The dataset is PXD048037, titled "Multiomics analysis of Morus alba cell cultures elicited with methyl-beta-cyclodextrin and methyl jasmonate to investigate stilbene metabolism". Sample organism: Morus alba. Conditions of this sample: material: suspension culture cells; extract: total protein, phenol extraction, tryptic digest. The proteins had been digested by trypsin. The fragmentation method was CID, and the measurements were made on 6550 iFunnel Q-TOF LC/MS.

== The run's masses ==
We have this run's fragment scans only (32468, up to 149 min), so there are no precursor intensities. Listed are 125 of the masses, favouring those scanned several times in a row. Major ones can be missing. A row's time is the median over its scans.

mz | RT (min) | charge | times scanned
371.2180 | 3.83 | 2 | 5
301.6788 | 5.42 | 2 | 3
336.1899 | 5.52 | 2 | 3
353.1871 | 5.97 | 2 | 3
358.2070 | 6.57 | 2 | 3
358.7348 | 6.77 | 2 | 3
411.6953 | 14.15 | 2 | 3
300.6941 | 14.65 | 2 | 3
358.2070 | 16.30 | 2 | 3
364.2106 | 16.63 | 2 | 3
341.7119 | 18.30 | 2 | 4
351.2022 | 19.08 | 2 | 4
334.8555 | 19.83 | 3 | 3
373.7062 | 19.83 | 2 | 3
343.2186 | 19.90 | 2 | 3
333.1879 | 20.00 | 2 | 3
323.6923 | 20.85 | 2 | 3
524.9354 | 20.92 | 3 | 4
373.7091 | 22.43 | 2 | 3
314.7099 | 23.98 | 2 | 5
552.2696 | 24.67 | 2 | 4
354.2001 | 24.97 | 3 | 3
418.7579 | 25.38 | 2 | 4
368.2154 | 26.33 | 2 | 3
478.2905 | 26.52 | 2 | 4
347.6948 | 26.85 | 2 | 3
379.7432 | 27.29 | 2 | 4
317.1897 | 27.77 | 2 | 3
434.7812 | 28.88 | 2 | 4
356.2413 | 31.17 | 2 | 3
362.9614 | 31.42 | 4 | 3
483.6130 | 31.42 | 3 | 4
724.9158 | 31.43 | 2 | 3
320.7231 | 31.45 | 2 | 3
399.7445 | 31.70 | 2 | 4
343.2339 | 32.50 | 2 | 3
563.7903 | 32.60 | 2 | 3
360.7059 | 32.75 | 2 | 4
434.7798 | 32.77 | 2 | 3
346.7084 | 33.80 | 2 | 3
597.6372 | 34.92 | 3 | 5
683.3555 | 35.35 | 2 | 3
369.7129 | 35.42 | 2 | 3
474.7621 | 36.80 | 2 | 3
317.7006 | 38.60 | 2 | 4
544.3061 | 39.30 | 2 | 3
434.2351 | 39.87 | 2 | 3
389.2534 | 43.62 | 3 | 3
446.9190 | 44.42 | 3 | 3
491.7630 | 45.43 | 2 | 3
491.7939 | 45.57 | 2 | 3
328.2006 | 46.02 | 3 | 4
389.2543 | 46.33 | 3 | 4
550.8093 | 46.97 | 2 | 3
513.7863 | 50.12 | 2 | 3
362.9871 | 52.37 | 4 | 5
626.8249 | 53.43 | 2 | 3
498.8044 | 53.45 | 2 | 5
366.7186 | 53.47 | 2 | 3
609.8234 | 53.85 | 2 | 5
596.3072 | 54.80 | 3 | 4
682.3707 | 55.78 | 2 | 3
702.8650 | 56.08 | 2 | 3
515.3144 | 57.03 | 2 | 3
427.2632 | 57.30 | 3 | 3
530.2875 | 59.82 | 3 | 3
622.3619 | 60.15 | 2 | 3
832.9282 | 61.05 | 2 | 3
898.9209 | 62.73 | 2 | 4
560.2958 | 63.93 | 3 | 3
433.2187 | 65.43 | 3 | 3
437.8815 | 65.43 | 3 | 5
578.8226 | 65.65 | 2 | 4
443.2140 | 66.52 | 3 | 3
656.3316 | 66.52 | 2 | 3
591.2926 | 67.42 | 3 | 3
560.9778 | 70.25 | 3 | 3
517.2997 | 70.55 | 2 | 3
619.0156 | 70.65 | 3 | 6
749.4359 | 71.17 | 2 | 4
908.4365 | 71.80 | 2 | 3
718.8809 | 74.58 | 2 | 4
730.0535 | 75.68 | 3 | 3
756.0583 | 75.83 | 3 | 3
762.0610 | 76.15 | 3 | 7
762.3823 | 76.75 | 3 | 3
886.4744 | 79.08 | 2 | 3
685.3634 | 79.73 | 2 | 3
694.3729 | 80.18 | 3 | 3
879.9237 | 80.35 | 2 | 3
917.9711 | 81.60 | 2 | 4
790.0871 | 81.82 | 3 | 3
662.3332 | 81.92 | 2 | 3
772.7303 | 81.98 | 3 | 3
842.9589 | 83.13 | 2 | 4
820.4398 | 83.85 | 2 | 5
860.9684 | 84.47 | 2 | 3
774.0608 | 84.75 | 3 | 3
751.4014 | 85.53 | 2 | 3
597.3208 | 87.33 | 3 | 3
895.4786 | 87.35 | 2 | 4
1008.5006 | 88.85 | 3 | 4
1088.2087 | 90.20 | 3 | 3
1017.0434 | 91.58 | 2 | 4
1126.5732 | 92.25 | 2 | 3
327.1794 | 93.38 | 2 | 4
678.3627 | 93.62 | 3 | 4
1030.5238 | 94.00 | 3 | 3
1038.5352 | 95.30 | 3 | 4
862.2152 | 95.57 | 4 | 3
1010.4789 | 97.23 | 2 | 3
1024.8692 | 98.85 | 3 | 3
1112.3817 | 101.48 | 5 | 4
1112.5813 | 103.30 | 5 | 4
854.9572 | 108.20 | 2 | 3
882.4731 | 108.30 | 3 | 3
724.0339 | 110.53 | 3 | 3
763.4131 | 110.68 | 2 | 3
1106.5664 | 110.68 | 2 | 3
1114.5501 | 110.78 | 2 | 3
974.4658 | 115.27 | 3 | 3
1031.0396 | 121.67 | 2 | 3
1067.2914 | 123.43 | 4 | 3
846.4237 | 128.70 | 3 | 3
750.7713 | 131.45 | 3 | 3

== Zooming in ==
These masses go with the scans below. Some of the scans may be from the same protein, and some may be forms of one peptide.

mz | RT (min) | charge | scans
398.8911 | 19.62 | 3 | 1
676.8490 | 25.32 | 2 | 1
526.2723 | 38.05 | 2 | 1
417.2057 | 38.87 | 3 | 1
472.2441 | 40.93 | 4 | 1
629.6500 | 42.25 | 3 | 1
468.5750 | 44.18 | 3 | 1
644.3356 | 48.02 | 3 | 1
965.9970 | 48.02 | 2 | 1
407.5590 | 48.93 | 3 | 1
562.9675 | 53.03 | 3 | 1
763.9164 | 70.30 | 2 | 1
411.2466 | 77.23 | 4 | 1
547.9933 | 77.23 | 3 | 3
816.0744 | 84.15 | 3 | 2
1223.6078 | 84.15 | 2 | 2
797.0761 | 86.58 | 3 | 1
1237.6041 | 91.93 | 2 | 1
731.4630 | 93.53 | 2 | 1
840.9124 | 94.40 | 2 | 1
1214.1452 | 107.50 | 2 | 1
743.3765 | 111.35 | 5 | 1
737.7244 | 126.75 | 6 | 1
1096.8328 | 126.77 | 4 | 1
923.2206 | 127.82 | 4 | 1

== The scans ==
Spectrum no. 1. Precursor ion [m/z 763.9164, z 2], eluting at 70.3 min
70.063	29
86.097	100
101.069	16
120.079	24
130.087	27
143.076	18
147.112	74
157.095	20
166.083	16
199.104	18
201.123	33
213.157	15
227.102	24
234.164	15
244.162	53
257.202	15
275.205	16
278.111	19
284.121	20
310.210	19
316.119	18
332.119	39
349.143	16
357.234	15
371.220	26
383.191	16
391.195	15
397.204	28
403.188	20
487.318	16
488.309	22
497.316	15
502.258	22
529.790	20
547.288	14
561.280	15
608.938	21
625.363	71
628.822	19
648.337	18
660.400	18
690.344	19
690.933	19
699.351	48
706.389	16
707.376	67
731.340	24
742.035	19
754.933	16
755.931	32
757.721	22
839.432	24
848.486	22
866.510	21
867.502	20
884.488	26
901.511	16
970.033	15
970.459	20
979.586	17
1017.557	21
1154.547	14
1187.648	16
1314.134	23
Peptide: LPEGITGEELDIIK (99%)
Marked peaks: imm P (70.063), imm L/I (86.097), y1-17 (130.087), y1 (147.112), PEG internal (284.121), b4 (397.204), y4 (488.309), y13^2+ (707.376), y9 (1017.557), b11 (1154.547), y11 (1187.648)
Likely also present: IGVNYLQLPVNAPK/2 at m/z 763.44, with b5 (547.288), y6 (625.363), y8 (866.510), b8 (901.511), y9 (979.586)

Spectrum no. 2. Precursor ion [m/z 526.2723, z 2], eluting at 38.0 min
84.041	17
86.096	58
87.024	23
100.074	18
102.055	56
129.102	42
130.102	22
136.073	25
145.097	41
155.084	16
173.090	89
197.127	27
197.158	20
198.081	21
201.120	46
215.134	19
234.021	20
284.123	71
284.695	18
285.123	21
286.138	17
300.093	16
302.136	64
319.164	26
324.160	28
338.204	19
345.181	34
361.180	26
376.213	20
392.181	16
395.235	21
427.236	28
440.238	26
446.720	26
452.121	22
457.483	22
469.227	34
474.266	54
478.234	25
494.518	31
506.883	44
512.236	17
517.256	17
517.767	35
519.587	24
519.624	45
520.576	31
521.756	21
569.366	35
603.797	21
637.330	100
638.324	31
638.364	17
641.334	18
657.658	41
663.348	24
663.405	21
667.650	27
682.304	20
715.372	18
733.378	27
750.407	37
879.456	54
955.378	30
Peptide: ATELYLDAR (98%)
Marked peaks: imm L/I (86.096), imm E (102.055), imm Y (136.073), a2 (145.097), b2-18 (155.084), b2 (173.090), b3-18 (284.123), b3 (302.136), y5^2+ (319.164), y3 (361.180), YLD internal (392.181), y7^2+ (440.238), y4 (474.266), prec-17^2+ (517.767), y5 (637.330), y6-17 (733.378), y6 (750.407), y7 (879.456)

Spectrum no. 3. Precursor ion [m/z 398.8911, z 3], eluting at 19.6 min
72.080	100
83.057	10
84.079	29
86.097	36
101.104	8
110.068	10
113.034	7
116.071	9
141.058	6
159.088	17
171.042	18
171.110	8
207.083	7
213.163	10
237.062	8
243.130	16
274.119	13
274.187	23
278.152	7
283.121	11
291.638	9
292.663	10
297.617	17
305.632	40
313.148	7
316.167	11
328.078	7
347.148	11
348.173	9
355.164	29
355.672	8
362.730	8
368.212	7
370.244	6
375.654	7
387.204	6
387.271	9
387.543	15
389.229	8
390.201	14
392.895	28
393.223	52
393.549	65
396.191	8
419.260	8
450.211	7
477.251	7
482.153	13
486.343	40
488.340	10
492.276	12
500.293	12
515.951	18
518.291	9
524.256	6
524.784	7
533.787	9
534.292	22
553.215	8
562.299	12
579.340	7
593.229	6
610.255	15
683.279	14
Peptide: KNDDHVVLVR (99%)
Marked peaks: imm V (72.080), imm L/I (86.097), y2 (274.187), b5^2+ (305.632), b6^2+ (355.164), y3-17 (370.244), y3 (387.271), prec-18^3+ (392.895), prec-17^3+ (393.223), b7-17^2+ (396.191), y4 (486.343), y9-18^2+ (524.784), y9^2+ (533.787), b5-17 (593.229), b5 (610.255)

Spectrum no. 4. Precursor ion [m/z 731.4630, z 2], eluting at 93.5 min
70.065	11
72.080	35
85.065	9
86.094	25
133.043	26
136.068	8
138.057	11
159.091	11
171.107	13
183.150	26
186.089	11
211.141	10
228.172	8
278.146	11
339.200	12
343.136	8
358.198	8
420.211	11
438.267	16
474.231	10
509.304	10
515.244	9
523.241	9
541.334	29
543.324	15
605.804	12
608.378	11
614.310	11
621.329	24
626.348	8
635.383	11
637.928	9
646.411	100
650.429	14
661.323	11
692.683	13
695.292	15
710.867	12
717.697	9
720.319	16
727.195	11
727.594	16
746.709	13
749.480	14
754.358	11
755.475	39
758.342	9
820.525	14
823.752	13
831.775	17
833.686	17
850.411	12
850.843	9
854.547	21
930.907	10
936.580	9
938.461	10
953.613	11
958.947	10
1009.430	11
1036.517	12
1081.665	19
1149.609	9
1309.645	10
Peptide: VAPIQVVIVPIWK (99%)
Marked peaks: imm P (70.065), imm V (72.080), imm L/I (86.094), imm W (159.091), PIQ internal (339.200), PIQV internal (438.267), b5 (509.304), y9^2+ (541.334), y4 (543.324), b6 (608.378), y11^2+ (646.411), y6 (755.475), b8 (820.525), y7 (854.547), y8-17 (936.580), y8 (953.613), y9 (1081.665)

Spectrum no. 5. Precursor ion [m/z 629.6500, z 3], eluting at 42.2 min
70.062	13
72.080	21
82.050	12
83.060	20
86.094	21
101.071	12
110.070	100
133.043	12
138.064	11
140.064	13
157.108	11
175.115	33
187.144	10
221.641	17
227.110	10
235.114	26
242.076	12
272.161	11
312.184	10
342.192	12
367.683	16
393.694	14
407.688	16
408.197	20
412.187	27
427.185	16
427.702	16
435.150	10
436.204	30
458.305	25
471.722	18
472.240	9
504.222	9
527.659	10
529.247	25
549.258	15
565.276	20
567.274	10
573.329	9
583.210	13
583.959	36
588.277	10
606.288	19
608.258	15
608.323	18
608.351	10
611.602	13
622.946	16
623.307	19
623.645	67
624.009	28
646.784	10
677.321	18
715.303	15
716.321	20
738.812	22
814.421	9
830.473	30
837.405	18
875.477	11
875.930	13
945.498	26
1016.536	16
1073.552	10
Peptide: HPEELAHGAN[Deamidated]SGLDIAVR (99%)
Marked peaks: imm P (70.062), imm V (72.080), imm L/I (86.094), imm H (110.070), y1-18 (157.108), y1 (175.115), b2 (235.114), b7^2+ (407.688), b8^2+ (436.204), y4 (458.305), b9^2+ (471.722), b10^2+ (529.247), y5 (573.329), y17^3+ (583.959), b5-18 (588.277), b5 (606.288), prec-18^3+ (623.645), b6 (677.321), b14^2+ (715.303), y8 (830.473), y9 (945.498), y10 (1016.536), y11 (1073.552)

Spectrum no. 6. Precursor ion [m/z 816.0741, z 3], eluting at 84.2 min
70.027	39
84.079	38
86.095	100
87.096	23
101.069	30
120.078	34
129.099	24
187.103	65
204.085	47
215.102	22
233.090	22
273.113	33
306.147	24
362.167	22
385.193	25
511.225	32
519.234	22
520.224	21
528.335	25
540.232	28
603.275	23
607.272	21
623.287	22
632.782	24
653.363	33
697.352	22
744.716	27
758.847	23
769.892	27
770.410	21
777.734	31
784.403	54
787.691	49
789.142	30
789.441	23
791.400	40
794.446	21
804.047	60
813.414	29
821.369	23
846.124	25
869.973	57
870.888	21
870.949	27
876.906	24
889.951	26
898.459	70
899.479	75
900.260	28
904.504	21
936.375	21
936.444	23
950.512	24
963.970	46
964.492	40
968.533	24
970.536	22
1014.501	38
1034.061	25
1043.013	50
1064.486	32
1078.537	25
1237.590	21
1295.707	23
Peptide: DVFGTMGLSDQDIVALSGGHTLGR (90%)
Marked peaks: imm L/I (86.095), imm Q (101.069), imm F (120.078), a2 (187.103), b2 (215.102), b3 (362.167), y15^2+ (769.892), y8 (784.403), y16^2+ (813.414), b8 (821.369), y17^2+ (869.973), y18-17^2+ (889.951), y18^2+ (898.459), y10-18 (950.512), y19^2+ (963.970), y10 (968.533), y20^2+ (1014.501), y21^2+ (1043.013), y13 (1295.707)

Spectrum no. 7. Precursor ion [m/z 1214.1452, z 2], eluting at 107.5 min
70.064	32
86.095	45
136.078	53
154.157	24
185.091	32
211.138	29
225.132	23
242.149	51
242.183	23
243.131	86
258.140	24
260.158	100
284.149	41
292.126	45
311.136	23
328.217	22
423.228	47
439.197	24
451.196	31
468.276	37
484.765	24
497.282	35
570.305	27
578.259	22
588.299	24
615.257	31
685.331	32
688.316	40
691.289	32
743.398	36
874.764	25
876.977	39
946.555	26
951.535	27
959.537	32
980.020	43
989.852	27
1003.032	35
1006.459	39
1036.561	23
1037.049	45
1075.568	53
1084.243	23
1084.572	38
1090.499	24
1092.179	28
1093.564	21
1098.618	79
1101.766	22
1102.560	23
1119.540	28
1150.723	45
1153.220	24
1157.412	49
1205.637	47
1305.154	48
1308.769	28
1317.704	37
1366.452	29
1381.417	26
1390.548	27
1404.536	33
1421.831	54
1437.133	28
Peptide: LLEPIKEQFPIISYADFYQL (70%) or LLEPIKEQFPILSYADFYQL (10%) or none of these (20%)
Leucine and isoleucine cannot be told apart here.
Marked peaks (top candidate): imm P (70.064), imm L/I (86.095), imm Y (136.078), y2-18 (242.149), y2-17 (243.131), y2 (260.158), a3 (328.217), y3 (423.228), FYQ internal (439.197), y5 (685.331), b8 (951.535), b17^2+ (1003.032), y8 (1006.459), y17^2+ (1036.561), b18-18^2+ (1075.568), b18^2+ (1084.572), b9 (1098.618), y9 (1119.540), prec-17^2+ (1205.637), b11 (1308.769), b12 (1421.831)

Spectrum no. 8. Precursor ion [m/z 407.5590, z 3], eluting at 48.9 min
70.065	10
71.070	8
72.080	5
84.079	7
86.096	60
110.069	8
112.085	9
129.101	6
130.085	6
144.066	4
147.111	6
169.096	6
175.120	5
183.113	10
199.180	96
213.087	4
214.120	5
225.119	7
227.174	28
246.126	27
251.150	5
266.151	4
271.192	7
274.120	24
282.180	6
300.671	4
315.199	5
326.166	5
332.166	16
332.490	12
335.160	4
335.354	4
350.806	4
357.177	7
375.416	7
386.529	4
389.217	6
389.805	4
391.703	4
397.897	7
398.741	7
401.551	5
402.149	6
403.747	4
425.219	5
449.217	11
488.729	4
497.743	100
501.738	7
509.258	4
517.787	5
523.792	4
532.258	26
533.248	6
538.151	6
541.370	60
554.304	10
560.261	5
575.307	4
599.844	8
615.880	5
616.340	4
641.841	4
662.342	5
Peptide: LLPDLHPMER (90%)
Marked peaks: imm P (70.065), imm L/I (86.096), imm H (110.069), y1 (175.120), a2 (199.180), PD internal (213.087), b2 (227.174), LH internal (251.150), y8^3+ (332.166), y5^2+ (335.160), y6^2+ (391.703), prec-18^3+ (401.551), y7^2+ (449.217), y8-18^2+ (488.729), y8^2+ (497.743), y4 (532.258)

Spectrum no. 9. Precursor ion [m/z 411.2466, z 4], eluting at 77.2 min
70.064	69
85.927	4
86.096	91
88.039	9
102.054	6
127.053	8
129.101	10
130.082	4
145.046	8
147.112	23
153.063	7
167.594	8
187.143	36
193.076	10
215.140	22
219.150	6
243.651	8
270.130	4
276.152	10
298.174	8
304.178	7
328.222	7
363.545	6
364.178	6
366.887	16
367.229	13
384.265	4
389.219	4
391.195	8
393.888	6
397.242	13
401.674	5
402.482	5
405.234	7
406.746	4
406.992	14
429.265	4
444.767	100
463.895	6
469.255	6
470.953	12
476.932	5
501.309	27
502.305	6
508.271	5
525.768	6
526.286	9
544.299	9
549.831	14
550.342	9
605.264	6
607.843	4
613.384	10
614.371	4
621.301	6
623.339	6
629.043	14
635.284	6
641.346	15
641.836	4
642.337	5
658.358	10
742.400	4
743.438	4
Peptide: TLLTDPIFRPLVEK (99%)
Marked peaks: imm P (70.064), imm L/I (86.096), imm D (88.039), imm E (102.054), y1-18 (129.101), y1 (147.112), a2 (187.143), b2 (215.140), y2 (276.152), b3 (328.222), y9^3+ (366.887), y10^3+ (405.234), prec-18^4+ (406.746), prec-17^4+ (406.992), b4 (429.265), y7^2+ (444.767), y8^2+ (501.309), b5-18 (526.286), b5 (544.299), y9^2+ (549.831), b6-18 (623.339), b6 (641.346)

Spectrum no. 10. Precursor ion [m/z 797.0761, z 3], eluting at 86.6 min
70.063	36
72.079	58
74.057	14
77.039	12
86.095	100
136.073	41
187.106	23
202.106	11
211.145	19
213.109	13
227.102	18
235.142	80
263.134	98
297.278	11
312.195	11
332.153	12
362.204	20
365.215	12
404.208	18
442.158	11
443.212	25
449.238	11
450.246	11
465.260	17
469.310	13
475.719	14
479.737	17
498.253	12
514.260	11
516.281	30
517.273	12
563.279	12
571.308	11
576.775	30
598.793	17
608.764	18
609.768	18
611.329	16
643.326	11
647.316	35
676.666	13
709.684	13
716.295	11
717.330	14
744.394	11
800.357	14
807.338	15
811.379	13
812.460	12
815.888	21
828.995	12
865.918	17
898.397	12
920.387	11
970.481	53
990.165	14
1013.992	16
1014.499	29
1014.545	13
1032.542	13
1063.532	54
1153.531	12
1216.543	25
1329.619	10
Peptide: YVVSPITGELIPISEMSEHMR selected as M+1 (75%) or none of these (25%)
Marked peaks: imm P (70.063), imm V (72.079), imm L/I (86.095), imm Y (136.073), VS internal (187.106), a2 (235.142), b2 (263.134), b3 (362.204), y3 (443.212), b4 (449.238), PITGE internal (498.253), y10^2+ (608.764), y17^2+ (970.481), y18^2+ (1013.992), y18^2+ isotope (1014.499), y19^2+ (1063.532), y10 (1216.543), y11 (1329.619)

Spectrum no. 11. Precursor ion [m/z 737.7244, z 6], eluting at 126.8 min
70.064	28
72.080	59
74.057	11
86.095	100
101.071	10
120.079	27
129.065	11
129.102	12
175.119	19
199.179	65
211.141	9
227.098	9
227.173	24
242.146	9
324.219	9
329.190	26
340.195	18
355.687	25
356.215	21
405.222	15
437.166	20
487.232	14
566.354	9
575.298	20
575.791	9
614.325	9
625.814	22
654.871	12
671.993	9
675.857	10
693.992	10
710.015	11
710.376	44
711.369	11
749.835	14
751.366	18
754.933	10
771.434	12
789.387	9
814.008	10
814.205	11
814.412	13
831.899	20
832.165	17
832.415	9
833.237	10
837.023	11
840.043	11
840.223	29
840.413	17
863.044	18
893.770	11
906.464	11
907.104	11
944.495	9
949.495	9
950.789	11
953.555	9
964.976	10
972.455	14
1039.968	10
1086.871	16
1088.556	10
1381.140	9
Peptide: LLEPIKEQFPIISYADFYQLAGVVAVEVTGGPEVPFHPGR and a potassium ion in place of a proton (+37.956 Da), position not fixed by the fragments (40%) or none of these (60%)
Marked peaks: imm P (70.064), imm V (72.080), imm L/I (86.095), imm Q (101.071), imm F (120.079), AG internal (129.065), y1 (175.119), a2 (199.179), PI internal (211.141), b2 (227.173), QL internal (242.146), y3 (329.190), y6^2+ (355.687), b3 (356.215), y7^2+ (405.222), SYAD internal (437.166), b5 (566.354), y11^2+ (575.298), y12^2+ (625.814), b11^2+ (654.871), y6 (710.376), y14-18^2+ (749.835), b13^2+ (754.933), y25^3+ (893.770)

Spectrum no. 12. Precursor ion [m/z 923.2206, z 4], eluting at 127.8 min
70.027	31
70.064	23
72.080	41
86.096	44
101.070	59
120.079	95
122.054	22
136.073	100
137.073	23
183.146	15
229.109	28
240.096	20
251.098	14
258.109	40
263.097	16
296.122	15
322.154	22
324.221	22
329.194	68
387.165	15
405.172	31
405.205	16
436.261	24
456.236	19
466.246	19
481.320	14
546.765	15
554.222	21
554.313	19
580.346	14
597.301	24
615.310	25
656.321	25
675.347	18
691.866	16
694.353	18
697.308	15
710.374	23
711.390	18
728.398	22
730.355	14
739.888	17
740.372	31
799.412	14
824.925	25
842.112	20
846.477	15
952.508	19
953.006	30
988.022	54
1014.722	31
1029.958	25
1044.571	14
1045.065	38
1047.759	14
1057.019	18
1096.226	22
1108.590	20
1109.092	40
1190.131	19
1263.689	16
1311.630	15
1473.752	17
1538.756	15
Peptide: EQFPIISYADFYQLAGVVAVEVTGGPEVPFHPGR (90%)
Marked peaks: imm P (70.064), imm V (72.080), imm L/I (86.096), imm Q (101.070), imm F (120.079), imm Y (136.073), b2-18 (240.096), b2 (258.109), y3 (329.194), b3-18 (387.165), b3 (405.172), y4 (466.246), DFYQ internal (554.222), b5-18 (597.301), b5 (615.310), y13^2+ (675.347), y6 (710.374), b6 (728.398), y16^2+ (824.925), y19^2+ (952.508), y19^2+ isotope (953.006), y20^2+ (988.022), y21^2+ (1044.571), y22^2+ (1108.590), y22^2+ isotope (1109.092), y23^2+ (1190.131), b11 (1311.630)

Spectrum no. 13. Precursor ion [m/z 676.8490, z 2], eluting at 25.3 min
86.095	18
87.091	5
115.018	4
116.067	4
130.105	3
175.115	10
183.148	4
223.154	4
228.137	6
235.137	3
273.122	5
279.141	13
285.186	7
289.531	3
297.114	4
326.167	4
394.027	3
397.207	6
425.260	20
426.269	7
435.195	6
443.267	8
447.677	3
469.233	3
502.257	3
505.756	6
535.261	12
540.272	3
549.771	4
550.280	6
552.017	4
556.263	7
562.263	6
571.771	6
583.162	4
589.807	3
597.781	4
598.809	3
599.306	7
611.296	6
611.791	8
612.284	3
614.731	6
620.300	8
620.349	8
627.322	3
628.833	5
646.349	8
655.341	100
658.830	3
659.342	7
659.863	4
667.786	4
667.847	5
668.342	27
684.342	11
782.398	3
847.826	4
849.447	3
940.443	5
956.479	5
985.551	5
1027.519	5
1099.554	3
Peptide: LPDATK[Carbamyl]GSDHLR (85%) or none of these (15%)
Marked peaks: imm L/I (86.095), y1 (175.115), a2 (183.148), b3 (326.167), b4 (397.207), y3 (425.260), y9-17^2+ (505.756), y10^2+ (571.771), y11-18^2+ (611.296), y11-17^2+ (611.791), y11^2+ (620.300), y5 (627.322), prec-18^2+ (667.847), prec-17^2+ (668.342), y6 (684.342), y8 (956.479), y9 (1027.519)

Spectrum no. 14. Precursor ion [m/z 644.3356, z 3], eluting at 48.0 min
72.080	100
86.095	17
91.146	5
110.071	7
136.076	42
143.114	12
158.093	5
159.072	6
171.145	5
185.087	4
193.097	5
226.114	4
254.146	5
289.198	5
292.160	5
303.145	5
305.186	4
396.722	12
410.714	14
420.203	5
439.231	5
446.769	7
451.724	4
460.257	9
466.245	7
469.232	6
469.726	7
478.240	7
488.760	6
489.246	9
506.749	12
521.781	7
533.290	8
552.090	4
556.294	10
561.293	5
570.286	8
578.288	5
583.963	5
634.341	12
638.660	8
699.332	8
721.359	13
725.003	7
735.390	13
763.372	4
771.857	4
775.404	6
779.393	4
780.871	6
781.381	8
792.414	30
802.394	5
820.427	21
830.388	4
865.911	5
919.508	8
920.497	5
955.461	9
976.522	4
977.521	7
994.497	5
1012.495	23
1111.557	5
Peptide: ELNHGVAVVGYGTTLDGTK (99%)
Marked peaks: imm V (72.080), imm L/I (86.095), imm H (110.071), imm Y (136.076), y3 (305.186), b8^2+ (410.714), y4 (420.203), b9^2+ (460.257), y9-18^2+ (469.232), y9-17^2+ (469.726), y9^2+ (478.240), b10^2+ (488.760), y10^2+ (506.749), y5 (533.290), y11^2+ (556.294), b11-18^2+ (561.293), b11^2+ (570.286), y6 (634.341), prec-17^3+ (638.660), b7 (721.359), y7 (735.390), y16-17^2+ (779.393), y8 (792.414), b8 (820.427), b9 (919.508), y9 (955.461), b10 (976.522), y10-18 (994.497), y10 (1012.495), y11 (1111.557)

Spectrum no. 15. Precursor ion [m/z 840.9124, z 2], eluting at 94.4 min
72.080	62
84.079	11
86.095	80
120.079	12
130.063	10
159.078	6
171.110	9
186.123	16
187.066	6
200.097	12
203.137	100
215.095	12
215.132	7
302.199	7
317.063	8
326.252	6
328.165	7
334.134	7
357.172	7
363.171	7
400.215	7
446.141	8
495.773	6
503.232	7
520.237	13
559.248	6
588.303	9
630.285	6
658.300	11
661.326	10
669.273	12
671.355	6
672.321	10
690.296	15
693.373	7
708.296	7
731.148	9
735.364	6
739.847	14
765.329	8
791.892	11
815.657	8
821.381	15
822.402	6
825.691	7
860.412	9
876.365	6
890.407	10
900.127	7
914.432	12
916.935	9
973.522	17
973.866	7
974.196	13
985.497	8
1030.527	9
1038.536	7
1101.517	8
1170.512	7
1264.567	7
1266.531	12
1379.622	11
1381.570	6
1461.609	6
Peptide: DVFGTMGLSDQDIVAL (90%)
Marked peaks: imm V (72.080), imm L/I (86.095), imm F (120.079), GL internal (171.110), y2 (203.137), QDI internal (357.172), b5 (520.237), b7-18 (690.296), b7 (708.296), b8 (821.381), b9-18 (890.407), y9 (973.522), y10 (1030.527), b12 (1266.531), b13 (1379.622)

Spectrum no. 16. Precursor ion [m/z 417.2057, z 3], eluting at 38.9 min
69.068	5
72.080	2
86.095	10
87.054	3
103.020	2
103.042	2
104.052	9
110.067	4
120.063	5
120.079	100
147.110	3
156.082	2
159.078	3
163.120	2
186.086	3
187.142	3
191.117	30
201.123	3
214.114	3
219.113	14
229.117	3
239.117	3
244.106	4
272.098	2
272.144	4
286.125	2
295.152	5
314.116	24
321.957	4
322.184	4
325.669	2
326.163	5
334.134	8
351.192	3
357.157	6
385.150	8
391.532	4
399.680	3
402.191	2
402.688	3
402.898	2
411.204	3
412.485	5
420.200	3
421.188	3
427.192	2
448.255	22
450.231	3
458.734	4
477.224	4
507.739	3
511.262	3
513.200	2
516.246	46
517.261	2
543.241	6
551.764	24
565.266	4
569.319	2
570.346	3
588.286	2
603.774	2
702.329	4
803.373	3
Peptide: FADLTNHEFR (99%)
Marked peaks: imm L/I (86.095), imm N (87.054), imm F (120.079), a2 (191.117), DL-28 internal (201.123), b2 (219.113), DL internal (229.117), y2 (322.184), b3 (334.134), y6^2+ (402.191), y7^2+ (458.734), y8-17^2+ (507.739), y8^2+ (516.246), y9^2+ (551.764), y4 (588.286), y5 (702.329), y6 (803.373)

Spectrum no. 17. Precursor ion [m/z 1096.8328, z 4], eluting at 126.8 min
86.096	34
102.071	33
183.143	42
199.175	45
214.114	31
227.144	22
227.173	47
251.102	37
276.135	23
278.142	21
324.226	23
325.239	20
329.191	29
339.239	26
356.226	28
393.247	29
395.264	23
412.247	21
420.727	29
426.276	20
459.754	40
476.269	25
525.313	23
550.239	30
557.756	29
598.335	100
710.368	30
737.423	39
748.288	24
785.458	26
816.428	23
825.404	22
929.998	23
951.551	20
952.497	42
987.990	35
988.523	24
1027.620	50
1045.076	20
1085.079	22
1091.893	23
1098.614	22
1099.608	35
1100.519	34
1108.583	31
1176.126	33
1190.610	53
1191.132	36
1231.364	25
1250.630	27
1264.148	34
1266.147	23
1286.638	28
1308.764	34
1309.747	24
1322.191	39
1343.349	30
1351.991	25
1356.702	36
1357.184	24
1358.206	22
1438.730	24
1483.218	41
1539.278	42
Peptide: LLEPIKEQFPIISYADFYQLAGVVAVEVTGGPEVPFHPGR selected as M+1 (50%) or LLEPIKEQFPIISYADFYQ[Deamidated]LAGVVAVEVTGGPEVPFHPGR (30%) or none of these (20%)
Either deamidation, or the instrument picked a heavier isotope.
Marked peaks (top candidate): imm L/I (86.096), b2 (227.173), PII internal (324.226), y3 (329.191), PIK internal (339.239), b7^2+ (412.247), b8^2+ (476.269), b10^2+ (598.335), y6 (710.368), b8 (951.551), y19^2+ (952.497), b9 (1098.614), b9 isotope (1099.608), y22^2+ (1108.583), y12 (1250.630), b11 (1308.764), y37^3+ (1343.349)

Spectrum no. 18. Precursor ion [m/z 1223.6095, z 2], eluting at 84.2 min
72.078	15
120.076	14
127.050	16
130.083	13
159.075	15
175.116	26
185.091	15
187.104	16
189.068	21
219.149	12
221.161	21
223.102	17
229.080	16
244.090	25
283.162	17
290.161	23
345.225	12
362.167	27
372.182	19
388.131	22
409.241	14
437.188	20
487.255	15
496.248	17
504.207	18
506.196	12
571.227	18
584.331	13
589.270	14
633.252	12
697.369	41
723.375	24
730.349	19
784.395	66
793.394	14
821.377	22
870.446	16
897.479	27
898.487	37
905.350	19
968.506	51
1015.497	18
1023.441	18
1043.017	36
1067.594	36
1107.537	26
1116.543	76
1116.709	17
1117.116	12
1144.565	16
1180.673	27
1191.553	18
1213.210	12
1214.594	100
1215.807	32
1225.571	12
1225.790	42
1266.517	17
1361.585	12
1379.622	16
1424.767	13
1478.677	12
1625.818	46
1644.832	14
The same neutral mass as scan 6, in a different charge state and at about the same time. Recurring here: that scan's b3, b8, y8 and y21^2+.
Peptide: DVFGTMGLSDQDIVALSGGHTLGR (99%)
Marked peaks: imm V (72.078), GT internal (159.075), y1 (175.116), a2 (187.104), MG internal (189.068), DQ internal (244.090), y3 (345.225), b3 (362.167), y7 (697.369), y8 (784.395), b8 (821.377), y9 (897.479), y10 (968.506), b10 (1023.441), y21^2+ (1043.017), y11 (1067.594), y22-18^2+ (1107.537), y22^2+ (1116.543), y12 (1180.673), prec-18^2+ (1214.594), b12 (1266.517), b13-18 (1361.585), b13 (1379.622), b14 (1478.677), y16 (1625.818)

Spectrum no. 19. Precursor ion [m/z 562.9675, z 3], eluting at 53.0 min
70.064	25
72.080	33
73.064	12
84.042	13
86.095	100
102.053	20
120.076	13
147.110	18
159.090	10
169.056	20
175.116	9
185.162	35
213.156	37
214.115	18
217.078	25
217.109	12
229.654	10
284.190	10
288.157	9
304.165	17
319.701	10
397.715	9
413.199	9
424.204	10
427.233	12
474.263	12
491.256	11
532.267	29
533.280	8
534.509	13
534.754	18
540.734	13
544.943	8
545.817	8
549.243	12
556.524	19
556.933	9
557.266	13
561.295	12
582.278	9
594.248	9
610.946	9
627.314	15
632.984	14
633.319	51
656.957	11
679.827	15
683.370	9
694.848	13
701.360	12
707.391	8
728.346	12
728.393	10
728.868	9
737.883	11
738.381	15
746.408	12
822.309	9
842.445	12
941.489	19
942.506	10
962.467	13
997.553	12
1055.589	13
Peptide: LVVGSTPASELTVEER (99%)
Marked peaks: imm P (70.064), imm V (72.080), imm L/I (86.095), y1 (175.116), a2 (185.162), b2 (213.156), y3^2+ (217.109), y2 (304.165), y4 (532.267), y10-17^2+ (557.266), y5 (633.319), y13-17^2+ (679.827), y6-18 (728.393), y14-18^2+ (728.868), y14^2+ (737.883), y14^2+ isotope (738.381), y6 (746.408), b10 (941.489), y8 (962.467)

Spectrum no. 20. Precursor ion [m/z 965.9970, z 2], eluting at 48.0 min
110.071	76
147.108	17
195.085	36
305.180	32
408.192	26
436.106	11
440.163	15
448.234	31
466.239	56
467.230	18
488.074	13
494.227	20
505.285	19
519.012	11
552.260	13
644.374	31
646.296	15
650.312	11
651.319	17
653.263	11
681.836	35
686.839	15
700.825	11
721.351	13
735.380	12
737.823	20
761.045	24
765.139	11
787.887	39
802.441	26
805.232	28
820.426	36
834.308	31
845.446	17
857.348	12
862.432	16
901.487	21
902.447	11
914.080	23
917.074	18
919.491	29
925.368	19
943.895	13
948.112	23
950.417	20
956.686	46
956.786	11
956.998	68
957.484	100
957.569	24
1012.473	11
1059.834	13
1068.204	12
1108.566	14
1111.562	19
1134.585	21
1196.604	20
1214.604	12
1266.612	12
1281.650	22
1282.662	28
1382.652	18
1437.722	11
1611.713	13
The same neutral mass as scan 14, in a different charge state and at about the same time. Shared peaks include that scan's b7, b8, b9, y3, y7, y10 and y11.
Peptide: ELNHGVAVVGYGTTLDGTK (90%)
Marked peaks: imm H (110.071), y3 (305.180), a4 (466.239), b4 (494.227), b6 (650.312), b7 (721.351), y7 (735.380), b8 (820.426), y18^2+ (901.487), b9 (919.491), prec-18^2+ (956.998), prec-17^2+ (957.484), y10 (1012.473), y11 (1111.562), b12 (1196.604), y13 (1281.650), y13 isotope (1282.662), y15 (1437.722)

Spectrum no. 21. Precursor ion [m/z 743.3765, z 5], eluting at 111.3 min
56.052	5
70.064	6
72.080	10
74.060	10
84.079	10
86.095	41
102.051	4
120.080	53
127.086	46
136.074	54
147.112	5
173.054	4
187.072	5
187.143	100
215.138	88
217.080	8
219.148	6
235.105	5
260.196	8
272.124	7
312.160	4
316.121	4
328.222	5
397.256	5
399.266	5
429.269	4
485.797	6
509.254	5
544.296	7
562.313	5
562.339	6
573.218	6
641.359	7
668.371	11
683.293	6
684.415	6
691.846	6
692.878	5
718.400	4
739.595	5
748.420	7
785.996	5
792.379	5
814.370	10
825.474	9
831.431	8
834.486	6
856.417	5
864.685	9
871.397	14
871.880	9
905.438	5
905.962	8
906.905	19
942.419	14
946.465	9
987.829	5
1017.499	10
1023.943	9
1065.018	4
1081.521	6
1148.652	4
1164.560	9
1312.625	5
Relative to scan 9, this peptide measures about 2070.89 Da heavier. The peaks in common include scan 9's b2, b3, b4, b5, b6 and y1.
Peptide: TLLTDPIFRPLVEK[Carbamyl]YAADEDAFFADYAEAHLK (90%)
Marked peaks: imm P (70.064), imm V (72.080), y1^2+ (74.060), imm L/I (86.095), imm F (120.080), imm Y (136.074), y1 (147.112), AD internal (187.072), a2 (187.143), b2 (215.138), TD internal (217.080), YA internal (235.105), y2 (260.196), AEA internal (272.124), b3 (328.222), y3 (397.256), b4 (429.269), y9^2+ (509.254), b5 (544.296), b6 (641.359), y6 (668.371), y12^2+ (691.846), b13^2+ (748.420), b14-17^2+ (825.474), y7 (831.431), y15^2+ (871.397), y16^2+ (906.905), y17^2+ (942.419), y8 (946.465), y9 (1017.499), y18^2+ (1023.943), y10 (1164.560)

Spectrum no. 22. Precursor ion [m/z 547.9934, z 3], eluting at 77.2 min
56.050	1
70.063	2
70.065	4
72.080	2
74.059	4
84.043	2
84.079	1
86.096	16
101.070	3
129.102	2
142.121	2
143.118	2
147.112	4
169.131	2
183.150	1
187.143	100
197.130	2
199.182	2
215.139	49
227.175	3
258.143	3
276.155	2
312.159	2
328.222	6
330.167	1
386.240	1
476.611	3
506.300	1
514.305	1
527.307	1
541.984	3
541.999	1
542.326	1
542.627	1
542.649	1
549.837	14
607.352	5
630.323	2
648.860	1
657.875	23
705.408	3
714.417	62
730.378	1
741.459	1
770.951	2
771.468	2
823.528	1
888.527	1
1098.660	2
The same neutral mass as scan 9, at another charge and at about the same time. Shared peaks include scan 9's b2, b3, y1, y2 and y9^2+.
Peptide: TLLTDPIFRPLVEK (99%)
Marked peaks: imm P (70.065), imm V (72.080), y1^2+ (74.059), imm E-18 (84.043), imm L/I (86.096), y1-18 (129.102), y1 (147.112), a2 (187.143), b2-18 (197.130), b2 (215.139), LL internal (227.175), y2-18 (258.143), y2 (276.155), b3 (328.222), LTD internal (330.167), y12^3+ (476.611), y13^3+ (514.305), prec-18^3+ (541.984), prec-17^3+ (542.326), y9^2+ (549.837), y10^2+ (607.352), y11-18^2+ (648.860), y11^2+ (657.875), y12-18^2+ (705.408), y12^2+ (714.417), y6 (741.459), y13^2+ (770.951), y7 (888.527), y9 (1098.660)

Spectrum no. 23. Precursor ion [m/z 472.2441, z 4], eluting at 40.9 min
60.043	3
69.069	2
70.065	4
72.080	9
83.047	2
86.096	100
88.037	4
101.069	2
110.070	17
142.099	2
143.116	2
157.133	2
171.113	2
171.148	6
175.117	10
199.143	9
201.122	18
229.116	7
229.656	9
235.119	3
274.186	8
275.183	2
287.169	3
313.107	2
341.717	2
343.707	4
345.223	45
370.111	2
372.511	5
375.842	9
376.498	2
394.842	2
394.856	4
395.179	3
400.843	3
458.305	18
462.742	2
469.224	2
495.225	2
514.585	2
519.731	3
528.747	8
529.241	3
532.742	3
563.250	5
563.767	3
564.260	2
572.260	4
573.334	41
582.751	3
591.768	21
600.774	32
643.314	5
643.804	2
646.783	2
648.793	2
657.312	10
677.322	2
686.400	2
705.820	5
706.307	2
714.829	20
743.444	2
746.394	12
Relative to scan 5, the neutral mass is about 0.98 Da lighter. The peaks in common include that scan's b2, b6, y1, y4 and y5. Shifted by that mass, divided by the ion's charge: that scan's b10^2+ to 528.747, b14^2+ to 714.829.
Peptide: HPEELAHGANSGLDIAVR (99%)
Marked peaks: imm S (60.043), imm P (70.065), imm V (72.080), imm L/I (86.096), imm D (88.037), imm H (110.070), GL-28 internal (143.116), GL internal (171.113), y1 (175.117), LD-28 internal (201.122), LD internal (229.116), y4^2+ (229.656), b2 (235.119), y2 (274.186), y5^2+ (287.169), y6^2+ (343.707), y3 (345.223), y4 (458.305), PEEL internal (469.224), b15^3+ (514.585), b10-18^2+ (519.731), b10^2+ (528.747), b11-18^2+ (563.250), b11^2+ (572.260), y5 (573.334), b12-18^2+ (591.768), b12^2+ (600.774), b13-17^2+ (648.793), b13^2+ (657.312), b6 (677.322), b14-18^2+ (705.820), b14-17^2+ (706.307), b14^2+ (714.829), y7 (743.444)

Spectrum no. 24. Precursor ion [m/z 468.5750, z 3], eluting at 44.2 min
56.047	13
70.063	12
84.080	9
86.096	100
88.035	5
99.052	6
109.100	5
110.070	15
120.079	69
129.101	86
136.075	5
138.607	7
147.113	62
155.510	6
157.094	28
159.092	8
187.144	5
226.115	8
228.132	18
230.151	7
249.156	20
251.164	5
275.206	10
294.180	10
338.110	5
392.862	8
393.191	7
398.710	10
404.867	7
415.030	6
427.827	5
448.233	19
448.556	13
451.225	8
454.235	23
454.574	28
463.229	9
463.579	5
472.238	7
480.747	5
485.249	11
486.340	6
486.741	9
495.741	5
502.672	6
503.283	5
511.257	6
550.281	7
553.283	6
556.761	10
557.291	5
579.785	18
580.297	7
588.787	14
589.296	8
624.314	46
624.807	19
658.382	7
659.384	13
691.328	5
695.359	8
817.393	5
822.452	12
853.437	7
Peptide: [Carbamyl]-LAWHSAGTFDKK (85%) or none of these (15%)
Marked peaks: imm K-17 (84.080), imm L/I (86.096), imm H (110.070), imm F (120.079), a1 (129.101), y1 (147.113), b1 (157.094), imm W (159.092), b2 (228.132), y2 (275.206), y10^3+ (392.862), y9-18^2+ (486.741), y10-18^2+ (579.785), y10^2+ (588.787), y11^2+ (624.314), b6-18 (691.328), y6 (695.359), y8 (853.437)

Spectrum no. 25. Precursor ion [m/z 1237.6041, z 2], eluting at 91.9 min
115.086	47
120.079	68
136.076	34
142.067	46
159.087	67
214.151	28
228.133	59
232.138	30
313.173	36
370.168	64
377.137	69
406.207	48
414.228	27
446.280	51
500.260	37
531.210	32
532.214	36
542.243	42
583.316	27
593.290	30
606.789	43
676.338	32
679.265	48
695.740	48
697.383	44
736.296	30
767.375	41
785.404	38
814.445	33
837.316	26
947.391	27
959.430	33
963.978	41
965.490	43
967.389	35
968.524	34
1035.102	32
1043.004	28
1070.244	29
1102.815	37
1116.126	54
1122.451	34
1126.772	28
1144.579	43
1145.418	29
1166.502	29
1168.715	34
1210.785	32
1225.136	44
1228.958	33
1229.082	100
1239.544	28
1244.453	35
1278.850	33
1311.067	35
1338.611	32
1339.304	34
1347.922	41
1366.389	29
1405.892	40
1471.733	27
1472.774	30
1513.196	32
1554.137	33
Peptide: none found

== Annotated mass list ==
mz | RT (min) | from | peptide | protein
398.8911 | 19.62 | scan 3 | KNDDHVVLVR | 14-3-3-like protein B (W9RQ92)
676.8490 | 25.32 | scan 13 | LPDATK[Carbamyl]GSDHLR | APX
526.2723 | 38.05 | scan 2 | ATELYLDAR | Mitochondrial import inner membrane translocase subunit TIM50 (W9QMZ2)
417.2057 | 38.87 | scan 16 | FADLTNHEFR | Vignain (W9RJW0)
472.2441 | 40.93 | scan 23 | HPEELAHGANSGLDIAVR | APX
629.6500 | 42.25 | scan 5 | HPEELAHGAN[Deamidated]SGLDIAVR | APX
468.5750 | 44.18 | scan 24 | [Carbamyl]-LAWHSAGTFDKK | APX
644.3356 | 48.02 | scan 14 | ELNHGVAVVGYGTTLDGTK | Vignain (W9RJW0)
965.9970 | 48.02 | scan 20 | ELNHGVAVVGYGTTLDGTK | Vignain (W9RJW0)
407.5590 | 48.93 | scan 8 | LLPDLHPMER | Mitochondrial import inner membrane translocase subunit TIM50 (W9QMZ2)
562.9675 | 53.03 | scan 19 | LVVGSTPASELTVEER | 14-3-3-like protein B (W9RQ92)
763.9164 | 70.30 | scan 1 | LPEGITGEELDIIK | Putative splicing factor 3A subunit 1 (W9SAG2)
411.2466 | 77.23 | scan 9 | TLLTDPIFRPLVEK | APX
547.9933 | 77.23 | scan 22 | TLLTDPIFRPLVEK | APX
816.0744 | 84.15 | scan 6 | DVFGTMGLSDQDIVALSGGHTLGR | APX
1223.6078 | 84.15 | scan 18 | DVFGTMGLSDQDIVALSGGHTLGR | APX
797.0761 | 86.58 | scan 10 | YVVSPITGELIPISEMSEHMR selected as M+1 (uncertain) | Putative splicing factor 3A subunit 1 (W9SAG2), if the peptide is right
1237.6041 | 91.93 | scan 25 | unassigned | -
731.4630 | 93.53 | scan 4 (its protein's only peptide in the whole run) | VAPIQVVIVPIWK | proline--tRNA ligase (W9S2Y6) (rests on one peptide)
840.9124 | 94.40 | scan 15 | DVFGTMGLSDQDIVAL | APX
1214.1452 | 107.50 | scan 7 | LLEPIKEQFPIISYADFYQL (uncertain) | APX, if the peptide is right
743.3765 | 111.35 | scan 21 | TLLTDPIFRPLVEK[Carbamyl]YAADEDAFFADYAEAHLK | APX
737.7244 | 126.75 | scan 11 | LLEPIKEQFPIISYADFYQLAGVVAVEVTGGPEVPFHPGR, carrying a potassium ion in place of a proton (+37.956 Da) at an undetermined site (only a guess) | APX, if the peptide is right
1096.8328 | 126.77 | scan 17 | LLEPIKEQFPIISYADFYQLAGVVAVEVTGGPEVPFHPGR selected as M+1 (uncertain) | APX, if the peptide is right
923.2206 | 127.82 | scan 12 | EQFPIISYADFYQLAGVVAVEVTGGPEVPFHPGR | APX

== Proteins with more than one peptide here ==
- Scans 2 and 8: 2 peptides of Mitochondrial import inner membrane translocase subunit TIM50 (L484_018237, W9QMZ2, Morus notabilis). These scans cover residues 134-142 and 160-169 of its 357 residues.
- Scans 3 and 19: 2 peptides of 14-3-3-like protein B (L484_002824, W9RQ92, Morus notabilis). These scans cover residues 37-52 and 84-93 of its 427 residues.
- Scans 5, 6, 9, 12, 13, 15, 18, 21, 22, 23 and 24: 8 peptides of L-ascorbate peroxidase (APX, A0A2P1EDR3, Morus alba). These scans cover residues 39-50, 62-79, 86-119, 131-166 and 209-240 of its 249 residues. Scans 7, 11 and 17 may belong here too.
- Scans 14, 16 and 20: 2 peptides of Vignain (L484_018940, W9RJW0, Morus notabilis). These scans cover residues 87-96 and 285-303 of its 362 residues.